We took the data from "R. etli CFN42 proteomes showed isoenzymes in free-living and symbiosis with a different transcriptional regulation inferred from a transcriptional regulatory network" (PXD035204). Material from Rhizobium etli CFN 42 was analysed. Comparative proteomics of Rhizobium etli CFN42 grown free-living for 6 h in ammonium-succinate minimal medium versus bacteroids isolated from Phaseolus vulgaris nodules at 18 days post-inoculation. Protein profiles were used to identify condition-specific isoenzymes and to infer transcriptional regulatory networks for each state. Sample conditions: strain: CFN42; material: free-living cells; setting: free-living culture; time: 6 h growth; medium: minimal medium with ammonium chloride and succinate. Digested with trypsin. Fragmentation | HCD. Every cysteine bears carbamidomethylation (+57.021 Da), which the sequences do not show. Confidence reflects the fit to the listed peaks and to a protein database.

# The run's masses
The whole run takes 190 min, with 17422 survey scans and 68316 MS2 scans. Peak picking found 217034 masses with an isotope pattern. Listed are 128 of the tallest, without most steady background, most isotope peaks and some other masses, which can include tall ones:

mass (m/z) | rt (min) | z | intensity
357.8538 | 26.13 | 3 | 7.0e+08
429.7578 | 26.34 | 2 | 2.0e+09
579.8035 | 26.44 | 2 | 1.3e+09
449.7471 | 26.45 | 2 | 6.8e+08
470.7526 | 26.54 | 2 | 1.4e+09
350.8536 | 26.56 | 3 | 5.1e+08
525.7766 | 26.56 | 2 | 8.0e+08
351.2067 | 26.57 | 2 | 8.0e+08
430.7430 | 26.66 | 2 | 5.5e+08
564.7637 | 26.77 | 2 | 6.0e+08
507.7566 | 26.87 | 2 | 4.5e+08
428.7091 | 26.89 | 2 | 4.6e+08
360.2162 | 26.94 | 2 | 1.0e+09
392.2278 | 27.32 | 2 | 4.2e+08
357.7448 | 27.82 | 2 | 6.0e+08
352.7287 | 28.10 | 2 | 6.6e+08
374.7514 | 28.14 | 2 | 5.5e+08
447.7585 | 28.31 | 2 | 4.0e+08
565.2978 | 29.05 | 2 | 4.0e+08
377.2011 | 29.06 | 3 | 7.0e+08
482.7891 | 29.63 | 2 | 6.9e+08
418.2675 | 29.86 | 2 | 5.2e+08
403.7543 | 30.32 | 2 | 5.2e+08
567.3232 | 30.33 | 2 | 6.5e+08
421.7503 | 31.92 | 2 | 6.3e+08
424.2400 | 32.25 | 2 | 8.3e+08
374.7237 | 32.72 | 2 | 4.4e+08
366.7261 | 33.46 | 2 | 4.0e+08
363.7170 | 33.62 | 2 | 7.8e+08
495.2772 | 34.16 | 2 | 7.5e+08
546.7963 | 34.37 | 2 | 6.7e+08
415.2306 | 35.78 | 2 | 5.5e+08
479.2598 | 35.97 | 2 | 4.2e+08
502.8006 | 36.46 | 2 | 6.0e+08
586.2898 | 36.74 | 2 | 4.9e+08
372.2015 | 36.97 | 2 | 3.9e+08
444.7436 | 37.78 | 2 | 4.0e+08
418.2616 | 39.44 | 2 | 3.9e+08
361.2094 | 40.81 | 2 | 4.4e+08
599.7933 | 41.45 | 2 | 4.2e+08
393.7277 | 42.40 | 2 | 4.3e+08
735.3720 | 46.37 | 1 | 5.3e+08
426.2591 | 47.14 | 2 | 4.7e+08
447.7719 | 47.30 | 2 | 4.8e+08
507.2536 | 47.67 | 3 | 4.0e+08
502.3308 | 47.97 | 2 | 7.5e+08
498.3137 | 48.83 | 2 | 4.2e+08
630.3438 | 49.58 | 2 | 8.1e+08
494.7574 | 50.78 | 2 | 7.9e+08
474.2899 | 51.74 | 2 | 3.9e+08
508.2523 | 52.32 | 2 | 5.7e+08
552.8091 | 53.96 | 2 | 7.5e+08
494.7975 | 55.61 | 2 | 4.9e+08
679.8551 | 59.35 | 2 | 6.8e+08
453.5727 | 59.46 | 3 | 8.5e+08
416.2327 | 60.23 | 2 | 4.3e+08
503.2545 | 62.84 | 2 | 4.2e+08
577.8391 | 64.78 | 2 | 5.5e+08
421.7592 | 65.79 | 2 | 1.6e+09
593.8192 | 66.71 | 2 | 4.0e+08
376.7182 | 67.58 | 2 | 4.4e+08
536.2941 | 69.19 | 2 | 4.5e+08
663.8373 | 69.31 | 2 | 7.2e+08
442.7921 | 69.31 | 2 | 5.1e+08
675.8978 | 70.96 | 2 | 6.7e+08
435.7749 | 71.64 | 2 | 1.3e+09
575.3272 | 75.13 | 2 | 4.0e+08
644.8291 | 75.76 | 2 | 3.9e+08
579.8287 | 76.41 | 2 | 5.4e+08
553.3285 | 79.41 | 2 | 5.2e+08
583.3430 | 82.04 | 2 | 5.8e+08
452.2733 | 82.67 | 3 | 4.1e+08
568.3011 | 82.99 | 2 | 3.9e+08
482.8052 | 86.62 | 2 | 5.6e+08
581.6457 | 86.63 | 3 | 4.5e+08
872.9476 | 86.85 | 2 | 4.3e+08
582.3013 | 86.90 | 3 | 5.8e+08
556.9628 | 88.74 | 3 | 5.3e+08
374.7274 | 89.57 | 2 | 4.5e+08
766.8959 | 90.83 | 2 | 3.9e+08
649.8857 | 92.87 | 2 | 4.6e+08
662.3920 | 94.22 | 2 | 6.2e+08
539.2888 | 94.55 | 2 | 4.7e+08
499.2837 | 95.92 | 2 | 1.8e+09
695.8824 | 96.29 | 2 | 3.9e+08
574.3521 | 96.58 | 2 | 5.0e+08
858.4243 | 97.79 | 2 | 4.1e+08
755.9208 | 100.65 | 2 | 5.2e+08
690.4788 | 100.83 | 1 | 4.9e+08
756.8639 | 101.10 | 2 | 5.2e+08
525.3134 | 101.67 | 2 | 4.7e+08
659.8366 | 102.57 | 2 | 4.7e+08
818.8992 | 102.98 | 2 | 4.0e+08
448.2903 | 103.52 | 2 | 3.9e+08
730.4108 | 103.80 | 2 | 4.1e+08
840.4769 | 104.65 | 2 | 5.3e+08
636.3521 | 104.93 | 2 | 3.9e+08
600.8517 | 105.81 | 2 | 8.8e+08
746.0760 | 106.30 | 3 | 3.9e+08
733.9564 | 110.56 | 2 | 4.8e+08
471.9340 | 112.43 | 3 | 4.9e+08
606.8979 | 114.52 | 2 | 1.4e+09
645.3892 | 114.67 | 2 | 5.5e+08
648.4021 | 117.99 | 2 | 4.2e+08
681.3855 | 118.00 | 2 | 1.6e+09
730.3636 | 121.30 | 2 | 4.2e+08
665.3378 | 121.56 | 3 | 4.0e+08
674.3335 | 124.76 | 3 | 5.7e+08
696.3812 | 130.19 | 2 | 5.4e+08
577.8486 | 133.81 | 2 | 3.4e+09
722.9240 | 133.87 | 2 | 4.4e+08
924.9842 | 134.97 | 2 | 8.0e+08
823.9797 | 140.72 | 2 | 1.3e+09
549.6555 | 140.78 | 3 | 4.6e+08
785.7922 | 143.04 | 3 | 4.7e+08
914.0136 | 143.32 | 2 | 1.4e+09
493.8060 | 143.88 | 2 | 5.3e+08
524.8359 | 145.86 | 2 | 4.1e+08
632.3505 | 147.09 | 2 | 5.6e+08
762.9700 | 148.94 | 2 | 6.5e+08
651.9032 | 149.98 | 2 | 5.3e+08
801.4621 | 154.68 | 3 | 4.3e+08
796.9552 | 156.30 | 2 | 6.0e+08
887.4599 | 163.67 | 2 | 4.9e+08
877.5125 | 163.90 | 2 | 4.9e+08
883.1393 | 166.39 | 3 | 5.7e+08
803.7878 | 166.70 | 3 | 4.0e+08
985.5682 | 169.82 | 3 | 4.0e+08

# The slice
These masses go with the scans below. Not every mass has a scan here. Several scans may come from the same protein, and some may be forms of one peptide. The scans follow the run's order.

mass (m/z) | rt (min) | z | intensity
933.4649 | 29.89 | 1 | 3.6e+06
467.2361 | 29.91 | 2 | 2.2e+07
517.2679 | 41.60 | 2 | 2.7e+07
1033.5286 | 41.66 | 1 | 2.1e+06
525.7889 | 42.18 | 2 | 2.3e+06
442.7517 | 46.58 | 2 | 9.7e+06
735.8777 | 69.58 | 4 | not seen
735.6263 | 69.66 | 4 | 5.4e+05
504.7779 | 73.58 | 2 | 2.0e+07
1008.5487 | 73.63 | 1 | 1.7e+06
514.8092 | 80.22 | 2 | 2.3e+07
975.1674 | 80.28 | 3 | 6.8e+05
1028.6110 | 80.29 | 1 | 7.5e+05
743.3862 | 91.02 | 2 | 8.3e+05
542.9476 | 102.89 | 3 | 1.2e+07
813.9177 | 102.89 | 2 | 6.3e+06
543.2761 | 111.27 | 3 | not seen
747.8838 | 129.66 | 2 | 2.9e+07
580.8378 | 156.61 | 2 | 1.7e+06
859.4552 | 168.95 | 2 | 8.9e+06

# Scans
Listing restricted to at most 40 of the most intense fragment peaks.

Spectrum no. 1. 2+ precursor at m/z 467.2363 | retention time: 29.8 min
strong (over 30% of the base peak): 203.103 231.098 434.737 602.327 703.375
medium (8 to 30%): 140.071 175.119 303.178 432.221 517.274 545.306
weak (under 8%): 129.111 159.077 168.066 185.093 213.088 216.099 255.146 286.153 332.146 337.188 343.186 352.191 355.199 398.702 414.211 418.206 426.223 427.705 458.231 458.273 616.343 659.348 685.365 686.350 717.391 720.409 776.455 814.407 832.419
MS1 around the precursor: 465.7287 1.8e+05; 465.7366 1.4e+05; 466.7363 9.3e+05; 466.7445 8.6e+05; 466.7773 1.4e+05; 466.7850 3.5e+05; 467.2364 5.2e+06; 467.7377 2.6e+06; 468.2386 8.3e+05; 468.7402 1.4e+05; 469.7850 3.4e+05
Putative peptide: TETGIEQR, 99%
Source protein: Homoserine dehydrogenase (thrA, Q2K917)
Ions assigned: 703.38 [y6], 203.10 [a2], 602.33 [y5], 231.10 [b2], 432.22 [y3], 303.18 [y2], 175.12 [y1], 545.31 [y4], 458.23 [precursor-H2O^2+], 814.41 [y7-H2O], 832.42 [y7], 685.37 [y6-H2O], 686.35 [y6-NH3], 159.08 [TG internal], 343.19 [y6-H2O^2+], 414.21 [y3-H2O], 286.15 [y2-NH3], 332.15 [b3], 213.09 [b2-H2O], 352.19 [y6^2+]
Probably co-isolated: TNTVVQDR [z=2] - 216.10 [b2], 418.21 [y3], 517.27 [y4], 616.34 [y5], 717.39 [y6]

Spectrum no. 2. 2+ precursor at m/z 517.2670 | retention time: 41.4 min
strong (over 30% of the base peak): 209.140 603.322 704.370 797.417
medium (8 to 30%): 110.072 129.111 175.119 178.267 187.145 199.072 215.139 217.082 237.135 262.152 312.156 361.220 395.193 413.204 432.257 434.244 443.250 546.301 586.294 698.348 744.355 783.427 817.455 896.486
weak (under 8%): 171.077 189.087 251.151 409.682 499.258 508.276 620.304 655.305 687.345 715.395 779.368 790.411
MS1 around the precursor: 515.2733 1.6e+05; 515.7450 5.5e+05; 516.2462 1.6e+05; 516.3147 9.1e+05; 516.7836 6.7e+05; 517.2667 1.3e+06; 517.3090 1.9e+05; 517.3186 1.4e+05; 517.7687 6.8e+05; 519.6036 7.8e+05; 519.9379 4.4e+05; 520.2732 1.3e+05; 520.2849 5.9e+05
Putative peptide: ESLTGNAVSR, 99%
Source protein: Homoserine dehydrogenase (thrA, Q2K917)
Ions assigned: 704.37 [y7], 603.32 [y6], 817.46 [y8], 262.15 [y2], 546.30 [y5], 432.26 [y4], 175.12 [y1], 361.22 [y3], 413.20 [b4-H2O], 199.07 [b2-H2O], 215.14 [LT internal], 312.16 [b3-H2O], 217.08 [b2], 586.29 [y6-NH3], 187.15 [LT-CO internal], 687.35 [y7-NH3], 189.09 [a2], 655.31 [b7-H2O]

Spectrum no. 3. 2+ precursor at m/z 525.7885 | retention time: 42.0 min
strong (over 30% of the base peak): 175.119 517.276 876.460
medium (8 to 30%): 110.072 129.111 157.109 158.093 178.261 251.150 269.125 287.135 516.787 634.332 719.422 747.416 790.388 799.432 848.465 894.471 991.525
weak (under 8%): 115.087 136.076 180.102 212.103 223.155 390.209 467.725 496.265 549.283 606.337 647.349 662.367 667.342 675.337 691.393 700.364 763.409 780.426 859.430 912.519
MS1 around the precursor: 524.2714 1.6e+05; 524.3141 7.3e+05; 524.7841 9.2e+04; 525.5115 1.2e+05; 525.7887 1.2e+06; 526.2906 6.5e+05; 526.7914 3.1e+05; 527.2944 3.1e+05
Putative peptide: RNLSYIER, 99%
Source protein: Plasmid partitioning protein RepBe (repBe, Q2JZZ1)
Ions assigned: 517.28 [precursor-NH3^2+], 175.12 [y1], 876.46 [b7], 894.47 [y7], 747.42 [b6], 634.33 [b5], 719.42 [a6], 516.79 [precursor-H2O^2+], 157.11 [y1-H2O], 848.47 [a7], 158.09 [y1-NH3], 287.14 [y2-NH3], 136.08 [imm. Y], 780.43 [y6], 859.43 [b7-NH3], 667.34 [y5], 606.34 [a5]

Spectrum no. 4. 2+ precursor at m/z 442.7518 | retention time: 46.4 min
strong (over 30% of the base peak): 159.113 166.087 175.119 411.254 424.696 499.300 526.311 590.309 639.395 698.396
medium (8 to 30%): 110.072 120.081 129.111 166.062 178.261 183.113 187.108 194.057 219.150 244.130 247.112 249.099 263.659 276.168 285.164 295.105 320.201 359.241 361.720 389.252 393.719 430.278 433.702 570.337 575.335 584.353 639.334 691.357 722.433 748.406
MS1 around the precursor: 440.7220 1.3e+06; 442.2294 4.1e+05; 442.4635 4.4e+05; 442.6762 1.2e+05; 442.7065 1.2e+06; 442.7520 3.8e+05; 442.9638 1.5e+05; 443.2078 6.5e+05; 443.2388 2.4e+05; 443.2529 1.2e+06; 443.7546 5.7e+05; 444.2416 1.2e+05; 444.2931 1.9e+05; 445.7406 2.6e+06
Putative peptide: SVGAAPGIGR, 99%
Source protein: Plasmid partitioning protein RepBe (repBe, Q2JZZ1)
Ions assigned: 698.40 [y8], 159.11 [a2], 499.30 [y5], 175.12 [y1], 570.34 [y6], 187.11 [b2], 244.13 [b3]

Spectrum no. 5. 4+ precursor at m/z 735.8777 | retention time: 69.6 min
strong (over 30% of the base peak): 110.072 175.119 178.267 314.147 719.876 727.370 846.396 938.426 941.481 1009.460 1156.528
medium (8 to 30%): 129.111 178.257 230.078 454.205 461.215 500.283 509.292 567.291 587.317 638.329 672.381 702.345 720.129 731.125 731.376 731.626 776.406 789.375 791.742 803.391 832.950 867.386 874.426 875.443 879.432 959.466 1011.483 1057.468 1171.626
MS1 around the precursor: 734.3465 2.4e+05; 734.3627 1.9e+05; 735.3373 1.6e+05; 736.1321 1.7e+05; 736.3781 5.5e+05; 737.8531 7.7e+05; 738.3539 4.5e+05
Putative peptide: STQHLAPSHHQTIILVTHATM[Oxidation]EESVR with an M+1 precursor, 90%
Source protein: Homoserine dehydrogenase (thrA, Q2K917)
Ions assigned: 110.07 [imm. H], 175.12 [y1], 938.43 [y8], 867.39 [y7], 567.29 [b5], 776.41 [b14^2+], 638.33 [b6], 874.43 [y8-CH4SO], 702.35 [y6-CH4SO], 803.39 [y7-CH4SO], 832.95 [b15^2+], 454.21 [b4], 731.63 [precursor-NH3^4+ M+1], 791.74 [y21^3+], 1057.47 [y9-H2O], 731.13 [precursor-H2O^4+], 1011.48 [y9-CH4SO], 731.38 [precursor-NH3^4+], 959.47 [b9]

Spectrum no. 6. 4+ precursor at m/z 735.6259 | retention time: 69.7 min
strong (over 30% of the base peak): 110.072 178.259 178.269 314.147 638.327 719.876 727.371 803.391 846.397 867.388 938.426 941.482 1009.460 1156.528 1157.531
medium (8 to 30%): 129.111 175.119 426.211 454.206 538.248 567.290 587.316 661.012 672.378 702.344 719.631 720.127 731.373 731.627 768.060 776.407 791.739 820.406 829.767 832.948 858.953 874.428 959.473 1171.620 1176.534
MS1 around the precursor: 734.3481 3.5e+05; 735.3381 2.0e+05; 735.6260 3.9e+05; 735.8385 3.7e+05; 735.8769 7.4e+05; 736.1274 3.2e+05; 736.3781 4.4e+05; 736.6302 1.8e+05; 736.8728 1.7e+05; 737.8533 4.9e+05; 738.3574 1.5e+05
Putative peptide: STQHLAPSHHQTIILVTHATM[Oxidation]EESVR, 90%
Source protein: Homoserine dehydrogenase (thrA, Q2K917)
Ions assigned: 110.07 [imm. H], 938.43 [y8], 719.88 [precursor-CH4SO^4+ M+1], 803.39 [y7-CH4SO], 867.39 [y7], 638.33 [b6], 567.29 [b5], 720.13 [precursor-CH4SO^4+ M+2], 874.43 [y8-CH4SO], 175.12 [y1], 731.37 [precursor-NH3^4+], 832.95 [b15^2+], 661.01 [y17^3+], 731.63 [precursor-NH3^4+ M+1], 702.34 [y6-CH4SO], 454.21 [b4], 1176.53 [y10], 791.74 [y21^3+], 776.41 [b14^2+], 959.47 [b9], 768.06 [y20^3+], 538.25 [y9^2+], 719.63 [precursor-CH4SO^4+], 426.21 [a4]

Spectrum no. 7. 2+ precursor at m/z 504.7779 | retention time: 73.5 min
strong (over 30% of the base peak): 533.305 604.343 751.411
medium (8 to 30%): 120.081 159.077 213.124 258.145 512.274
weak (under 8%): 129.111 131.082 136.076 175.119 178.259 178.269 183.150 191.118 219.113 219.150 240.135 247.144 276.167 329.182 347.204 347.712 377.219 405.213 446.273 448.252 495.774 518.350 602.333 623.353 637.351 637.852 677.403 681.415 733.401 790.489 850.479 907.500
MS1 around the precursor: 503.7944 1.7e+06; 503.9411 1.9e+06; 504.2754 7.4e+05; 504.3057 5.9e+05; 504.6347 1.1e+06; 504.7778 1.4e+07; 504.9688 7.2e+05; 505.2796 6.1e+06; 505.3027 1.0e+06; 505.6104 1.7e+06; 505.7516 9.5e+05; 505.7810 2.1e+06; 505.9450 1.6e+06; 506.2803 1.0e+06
Putative peptide: TGVFASVATR, 99%
Source protein: Homoserine dehydrogenase (thrA, Q2K917)
Ions assigned: 751.41 [y7], 604.34 [y6], 533.31 [y5], 258.15 [b3], 159.08 [b2], 120.08 [imm. F], 446.27 [y4], 347.20 [y3], 850.48 [y8], 219.15 [VF-CO internal], 175.12 [y1], 907.50 [y9], 247.14 [VF internal], 131.08 [a2], 219.11 [FA internal], 191.12 [FA-CO internal], 276.17 [y2], 377.22 [a4], 405.21 [b4], 495.77 [precursor-H2O^2+], 240.14 [b3-H2O], 329.18 [ASVA internal]

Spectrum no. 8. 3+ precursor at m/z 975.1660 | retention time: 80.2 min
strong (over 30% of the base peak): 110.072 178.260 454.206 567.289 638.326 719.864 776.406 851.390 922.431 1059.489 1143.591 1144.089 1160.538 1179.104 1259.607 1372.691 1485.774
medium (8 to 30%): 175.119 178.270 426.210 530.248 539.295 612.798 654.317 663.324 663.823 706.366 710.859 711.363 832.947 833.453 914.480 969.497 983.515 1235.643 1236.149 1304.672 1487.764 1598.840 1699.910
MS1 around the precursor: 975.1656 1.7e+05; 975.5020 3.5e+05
Against scan 6, this peptide measures about 16.00 Da lighter. The peaks in common include that scan's b4, b5, b6, b14^2+, b15^2+ and y1. Moved by the same mass, divided by the ion's charge: scan 6's y7 to 851.39, y8 to 922.43, y9^2+ to 530.25, y10 to 1160.54.
Putative peptide: STQHLAPSHHQTIILVTHATMEESVR, 99%
Source protein: Homoserine dehydrogenase (thrA, Q2K917)
Ions assigned: 1160.54 [y10], 1144.09 [b21-H2O^2+], 567.29 [b5], 922.43 [y8], 1059.49 [y9], 638.33 [b6], 1372.69 [y12], 1259.61 [y11], 1143.59 [y20^2+], 776.41 [b14^2+], 1179.10 [y21^2+], 454.21 [b4], 851.39 [y7], 1485.77 [y13], 110.07 [imm. H], 719.86 [b13^2+], 833.45 [b15^2+ M+1], 663.82 [b12^2+ M+1], 539.30 [a5], 654.32 [b12-H2O^2+], 832.95 [b15^2+], 1236.15 [y22^2+ M+1], 426.21 [a4], 663.32 [b12^2+], 711.36 [b13-H2O^2+ M+1], 612.80 [b11^2+], 1699.91 [y15], 175.12 [y1], 710.86 [b13-H2O^2+], 530.25 [y9^2+], 1235.64 [y22^2+], 914.48 [y16^2+], 969.50 [precursor-NH3^3+]

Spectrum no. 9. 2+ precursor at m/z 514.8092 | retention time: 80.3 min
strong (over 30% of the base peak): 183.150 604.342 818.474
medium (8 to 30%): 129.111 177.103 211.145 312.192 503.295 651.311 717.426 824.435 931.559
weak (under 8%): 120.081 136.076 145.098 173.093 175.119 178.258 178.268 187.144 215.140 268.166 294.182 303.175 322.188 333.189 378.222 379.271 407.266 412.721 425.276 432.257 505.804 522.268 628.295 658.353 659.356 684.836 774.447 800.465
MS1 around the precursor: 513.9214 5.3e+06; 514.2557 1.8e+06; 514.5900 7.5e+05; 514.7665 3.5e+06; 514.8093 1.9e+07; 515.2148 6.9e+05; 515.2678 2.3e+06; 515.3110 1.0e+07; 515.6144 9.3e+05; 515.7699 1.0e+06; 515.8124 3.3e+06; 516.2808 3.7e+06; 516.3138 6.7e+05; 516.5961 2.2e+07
Putative peptide: PITITAVSAR, 99%
Source protein: Homoserine dehydrogenase (thrA, Q2K917)
Ions assigned: 818.47 [y8], 183.15 [a2], 604.34 [y6], 211.15 [b2], 717.43 [y7], 312.19 [b3], 931.56 [y9], 503.30 [y5], 294.18 [b3-H2O], 505.80 [precursor-H2O^2+], 432.26 [y4], 175.12 [y1], 187.14 [IT-CO internal], 145.10 [TA-CO internal], 215.14 [IT internal], 407.27 [b4-H2O], 800.47 [y8-H2O], 333.19 [y3], 425.28 [b4], 173.09 [TA internal]

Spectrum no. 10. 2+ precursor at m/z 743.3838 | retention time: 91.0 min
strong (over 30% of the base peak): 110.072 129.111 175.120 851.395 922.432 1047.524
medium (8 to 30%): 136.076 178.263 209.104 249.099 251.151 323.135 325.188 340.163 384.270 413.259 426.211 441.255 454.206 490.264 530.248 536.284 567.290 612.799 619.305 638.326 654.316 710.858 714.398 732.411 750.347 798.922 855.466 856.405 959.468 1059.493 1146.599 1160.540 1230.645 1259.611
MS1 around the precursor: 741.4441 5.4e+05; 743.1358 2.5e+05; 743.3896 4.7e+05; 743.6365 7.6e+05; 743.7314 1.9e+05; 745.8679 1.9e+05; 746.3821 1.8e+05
Compared with scan 8, the neutral mass is about 1437.72 Da lighter. Shared peaks include scan 8's y1, y7, y8, y9, y9^2+, y10 and y11.
Putative peptide: ILVTHATMEESVR, 90%
Source protein: Homoserine dehydrogenase (thrA, Q2K917)
Ions assigned: 110.07 [imm. H], 922.43 [y8], 851.40 [y7], 175.12 [y1], 1059.49 [y9], 1160.54 [y10], 750.35 [y6], 530.25 [y9^2+], 1259.61 [y11], 490.26 [y4], 619.31 [y5], 209.10 [HA internal]

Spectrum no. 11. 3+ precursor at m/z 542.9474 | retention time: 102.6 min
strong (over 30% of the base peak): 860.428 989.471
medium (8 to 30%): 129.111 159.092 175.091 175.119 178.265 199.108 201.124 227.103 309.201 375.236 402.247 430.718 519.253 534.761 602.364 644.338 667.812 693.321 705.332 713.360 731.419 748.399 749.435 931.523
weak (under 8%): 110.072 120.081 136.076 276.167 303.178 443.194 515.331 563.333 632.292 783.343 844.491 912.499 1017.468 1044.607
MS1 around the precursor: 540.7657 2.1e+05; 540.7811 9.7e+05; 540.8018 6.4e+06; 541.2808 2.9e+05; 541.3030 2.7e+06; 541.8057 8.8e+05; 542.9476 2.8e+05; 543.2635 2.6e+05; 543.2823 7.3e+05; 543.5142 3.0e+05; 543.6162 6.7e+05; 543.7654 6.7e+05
Putative peptide: MAENHISLESIVQR, 99%
Source protein: Homoserine dehydrogenase (thrA, Q2K917)
Ions assigned: 931.52 [y8], 602.36 [y5], 402.25 [y3], 748.40 [y13^2+], 175.12 [y1], 175.09 [a2], 515.33 [y4], 303.18 [y2], 1044.61 [y9], 110.07 [imm. H], 844.49 [y7], 783.34 [b7]

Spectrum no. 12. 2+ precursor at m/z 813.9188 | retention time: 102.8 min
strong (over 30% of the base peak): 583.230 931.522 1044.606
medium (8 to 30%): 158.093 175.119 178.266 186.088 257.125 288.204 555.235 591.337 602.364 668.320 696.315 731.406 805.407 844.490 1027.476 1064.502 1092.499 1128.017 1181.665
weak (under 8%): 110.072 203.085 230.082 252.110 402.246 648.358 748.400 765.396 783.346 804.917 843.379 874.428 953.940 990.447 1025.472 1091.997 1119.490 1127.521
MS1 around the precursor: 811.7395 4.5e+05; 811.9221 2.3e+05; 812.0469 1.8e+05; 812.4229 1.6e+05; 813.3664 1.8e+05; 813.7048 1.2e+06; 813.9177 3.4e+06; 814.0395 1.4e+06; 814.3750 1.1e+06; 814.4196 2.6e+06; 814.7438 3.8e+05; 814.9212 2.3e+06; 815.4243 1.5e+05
Same neutral mass as scan 11, at another charge and at about the same time. Recurring here: scan 11's b7, y1, y3, y5, y7, y8, y9 and y13^2+.
Putative peptide: MAENHISLESIVQR, 99%
Source protein: Homoserine dehydrogenase (thrA, Q2K917)
Ions assigned: 931.52 [y8], 1044.61 [y9], 583.23 [b5], 805.41 [precursor-NH3^2+], 555.24 [a5], 696.32 [b6], 1181.67 [y10], 602.36 [y5], 844.49 [y7], 731.41 [y6], 175.12 [y1], 591.34 [y10^2+], 158.09 [y1-NH3], 668.32 [a6], 402.25 [y3], 804.92 [precursor-H2O^2+], 110.07 [imm. H], 648.36 [y11^2+], 748.40 [y13^2+], 783.35 [b7], 252.11 [NH internal], 203.09 [b2], 1025.47 [b9]

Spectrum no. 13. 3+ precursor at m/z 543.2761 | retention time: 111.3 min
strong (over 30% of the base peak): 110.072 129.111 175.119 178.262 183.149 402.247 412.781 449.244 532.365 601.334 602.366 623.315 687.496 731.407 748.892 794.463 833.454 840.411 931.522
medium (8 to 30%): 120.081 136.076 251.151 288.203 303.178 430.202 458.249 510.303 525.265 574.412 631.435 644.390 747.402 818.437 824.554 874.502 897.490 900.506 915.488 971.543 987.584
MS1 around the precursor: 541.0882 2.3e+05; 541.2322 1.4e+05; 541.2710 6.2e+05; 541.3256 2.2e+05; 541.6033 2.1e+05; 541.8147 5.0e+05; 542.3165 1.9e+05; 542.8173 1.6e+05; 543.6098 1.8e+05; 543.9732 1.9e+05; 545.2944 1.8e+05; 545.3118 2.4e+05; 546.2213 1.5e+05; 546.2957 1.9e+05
Compared with scan 12, this peptide measures about 0.98 Da heavier. Recurring here: that scan's y1, y3, y5, y6 and y8. Shifted by that mass, divided by the ion's charge: that scan's y13^2+ to 748.89.
Putative peptide: MAEN[Deamidated]HISLESIVQR, 90%
Source protein: Homoserine dehydrogenase (thrA, Q2K917)
Ions assigned: 175.12 [y1], 602.37 [y5], 931.52 [y8], 402.25 [y3], 748.89 [y13^2+], 110.07 [imm. H], 731.41 [y6], 303.18 [y2]

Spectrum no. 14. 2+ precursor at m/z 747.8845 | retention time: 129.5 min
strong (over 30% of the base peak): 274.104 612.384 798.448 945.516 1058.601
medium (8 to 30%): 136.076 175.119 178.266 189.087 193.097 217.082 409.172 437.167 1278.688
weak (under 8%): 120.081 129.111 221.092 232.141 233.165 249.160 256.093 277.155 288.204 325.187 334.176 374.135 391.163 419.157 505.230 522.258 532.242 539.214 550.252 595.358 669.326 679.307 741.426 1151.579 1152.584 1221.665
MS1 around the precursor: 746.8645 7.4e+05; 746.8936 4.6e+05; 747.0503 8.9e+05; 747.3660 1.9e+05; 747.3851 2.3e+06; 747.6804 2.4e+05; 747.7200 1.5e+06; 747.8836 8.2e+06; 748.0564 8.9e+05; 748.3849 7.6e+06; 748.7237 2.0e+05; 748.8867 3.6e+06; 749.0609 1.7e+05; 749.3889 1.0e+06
Putative peptide: SEGYLFGEPQVIR, 99%
Source protein: Homoserine dehydrogenase (thrA, Q2K917)
Ions assigned: 945.52 [y8], 798.45 [y7], 1058.60 [y9], 612.38 [y5], 274.10 [b3], 409.17 [a4], 217.08 [b2], 437.17 [b4], 1278.69 [y11], 189.09 [a2], 136.08 [imm. Y], 193.10 [GY-CO internal], 175.12 [y1], 741.43 [y6], 419.16 [b4-H2O], 532.24 [b5-H2O], 522.26 [a5], 221.09 [GY internal], 334.18 [GYL internal], 550.25 [b5], 288.20 [y2], 1221.67 [y10], 249.16 [YL-CO internal], 256.09 [b3-H2O], 595.36 [y5-NH3], 679.31 [b6-H2O], 277.16 [YL internal], 120.08 [imm. F], 325.19 [PQV internal]

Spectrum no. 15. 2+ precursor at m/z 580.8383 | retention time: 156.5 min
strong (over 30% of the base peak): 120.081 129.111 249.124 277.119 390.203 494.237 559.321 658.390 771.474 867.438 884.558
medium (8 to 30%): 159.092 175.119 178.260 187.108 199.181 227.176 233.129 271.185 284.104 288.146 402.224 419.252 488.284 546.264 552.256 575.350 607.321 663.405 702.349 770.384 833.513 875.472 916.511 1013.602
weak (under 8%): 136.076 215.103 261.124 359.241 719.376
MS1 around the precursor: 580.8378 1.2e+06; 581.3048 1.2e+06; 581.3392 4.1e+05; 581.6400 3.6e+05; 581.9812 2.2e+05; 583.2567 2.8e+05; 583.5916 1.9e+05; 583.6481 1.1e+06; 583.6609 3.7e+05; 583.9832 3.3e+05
Putative peptide: FELLVAELAR, 99%
Source protein: Plasmid partitioning protein RepBe (repBe, Q2JZZ1)
Ions assigned: 658.39 [y6], 277.12 [b2], 884.56 [y8], 771.47 [y7], 559.32 [y5], 249.12 [a2], 120.08 [imm. F], 390.20 [b3], 175.12 [y1], 488.28 [y4], 199.18 [LL-CO internal], 1013.60 [y9], 227.18 [LL internal], 359.24 [y3]

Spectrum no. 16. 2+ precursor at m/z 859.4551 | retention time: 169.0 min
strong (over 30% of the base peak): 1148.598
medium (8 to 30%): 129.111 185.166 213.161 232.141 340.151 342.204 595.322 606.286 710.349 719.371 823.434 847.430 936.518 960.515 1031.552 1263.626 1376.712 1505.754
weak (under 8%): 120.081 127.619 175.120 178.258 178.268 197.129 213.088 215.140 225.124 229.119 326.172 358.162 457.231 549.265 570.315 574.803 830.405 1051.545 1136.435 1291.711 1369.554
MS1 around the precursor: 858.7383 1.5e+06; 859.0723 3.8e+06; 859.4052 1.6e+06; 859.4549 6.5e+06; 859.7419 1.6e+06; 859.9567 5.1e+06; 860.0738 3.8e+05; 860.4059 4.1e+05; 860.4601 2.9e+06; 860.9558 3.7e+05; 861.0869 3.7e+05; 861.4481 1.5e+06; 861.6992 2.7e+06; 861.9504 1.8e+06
Putative peptide: IVELDPDLIDSSFVR, 99%
Source protein: Plasmid partitioning protein RepBe (repBe, Q2JZZ1)
Ions assigned: 1148.60 [y10], 185.17 [a2], 1263.63 [y11], 213.16 [b2], 342.20 [b3], 595.32 [y5], 936.52 [y8], 710.35 [y6], 1505.75 [y13], 1376.71 [y12], 823.43 [y7], 340.15 [ELD-H2O internal], 229.12 [VE internal], 358.16 [ELD internal], 1051.55 [y9], 120.08 [imm. F], 574.80 [y10^2+], 175.12 [y1], 213.09 [DP internal], 457.23 [VELD internal], 326.17 [LDP internal], 570.32 [b5]

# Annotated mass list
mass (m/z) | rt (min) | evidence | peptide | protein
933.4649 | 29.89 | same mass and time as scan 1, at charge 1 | TETGIEQR | thrA
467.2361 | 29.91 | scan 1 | TETGIEQR | thrA
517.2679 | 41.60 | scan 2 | ESLTGNAVSR | thrA
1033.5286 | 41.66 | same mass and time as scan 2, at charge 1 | ESLTGNAVSR | thrA
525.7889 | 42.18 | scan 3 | RNLSYIER | repBe
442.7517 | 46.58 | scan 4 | SVGAAPGIGR | repBe
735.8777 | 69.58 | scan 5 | STQHLAPSHHQTIILVTHATM[Oxidation]EESVR with an M+1 precursor | thrA
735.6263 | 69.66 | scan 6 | STQHLAPSHHQTIILVTHATM[Oxidation]EESVR | thrA
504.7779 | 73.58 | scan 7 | TGVFASVATR | thrA
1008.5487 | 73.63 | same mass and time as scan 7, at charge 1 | TGVFASVATR | thrA
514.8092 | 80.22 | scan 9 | PITITAVSAR | thrA
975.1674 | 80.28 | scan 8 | STQHLAPSHHQTIILVTHATMEESVR | thrA
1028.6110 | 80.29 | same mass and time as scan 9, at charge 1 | PITITAVSAR | thrA
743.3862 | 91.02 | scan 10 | ILVTHATMEESVR | thrA
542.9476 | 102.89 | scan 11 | MAENHISLESIVQR | thrA
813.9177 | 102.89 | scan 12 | MAENHISLESIVQR | thrA
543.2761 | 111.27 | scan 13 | MAEN[Deamidated]HISLESIVQR | thrA
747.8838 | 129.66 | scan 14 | SEGYLFGEPQVIR | thrA
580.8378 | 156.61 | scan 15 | FELLVAELAR | repBe
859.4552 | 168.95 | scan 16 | IVELDPDLIDSSFVR | repBe

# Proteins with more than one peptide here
- Scans 1, 2, 5, 6, 7, 8, 9, 10, 11, 12, 13 and 14: 8 peptides of Homoserine dehydrogenase (thrA, Q2K917). These scans cover residues 37-46, 146-155, 257-264, 364-413 and 421-433 of its 441 residues.
- Scans 3, 4, 15 and 16: 4 peptides of Plasmid partitioning protein RepBe (repBe, Q2JZZ1). These scans cover residues 62-76, 158-165, 210-219 and 255-264 of its 331 residues.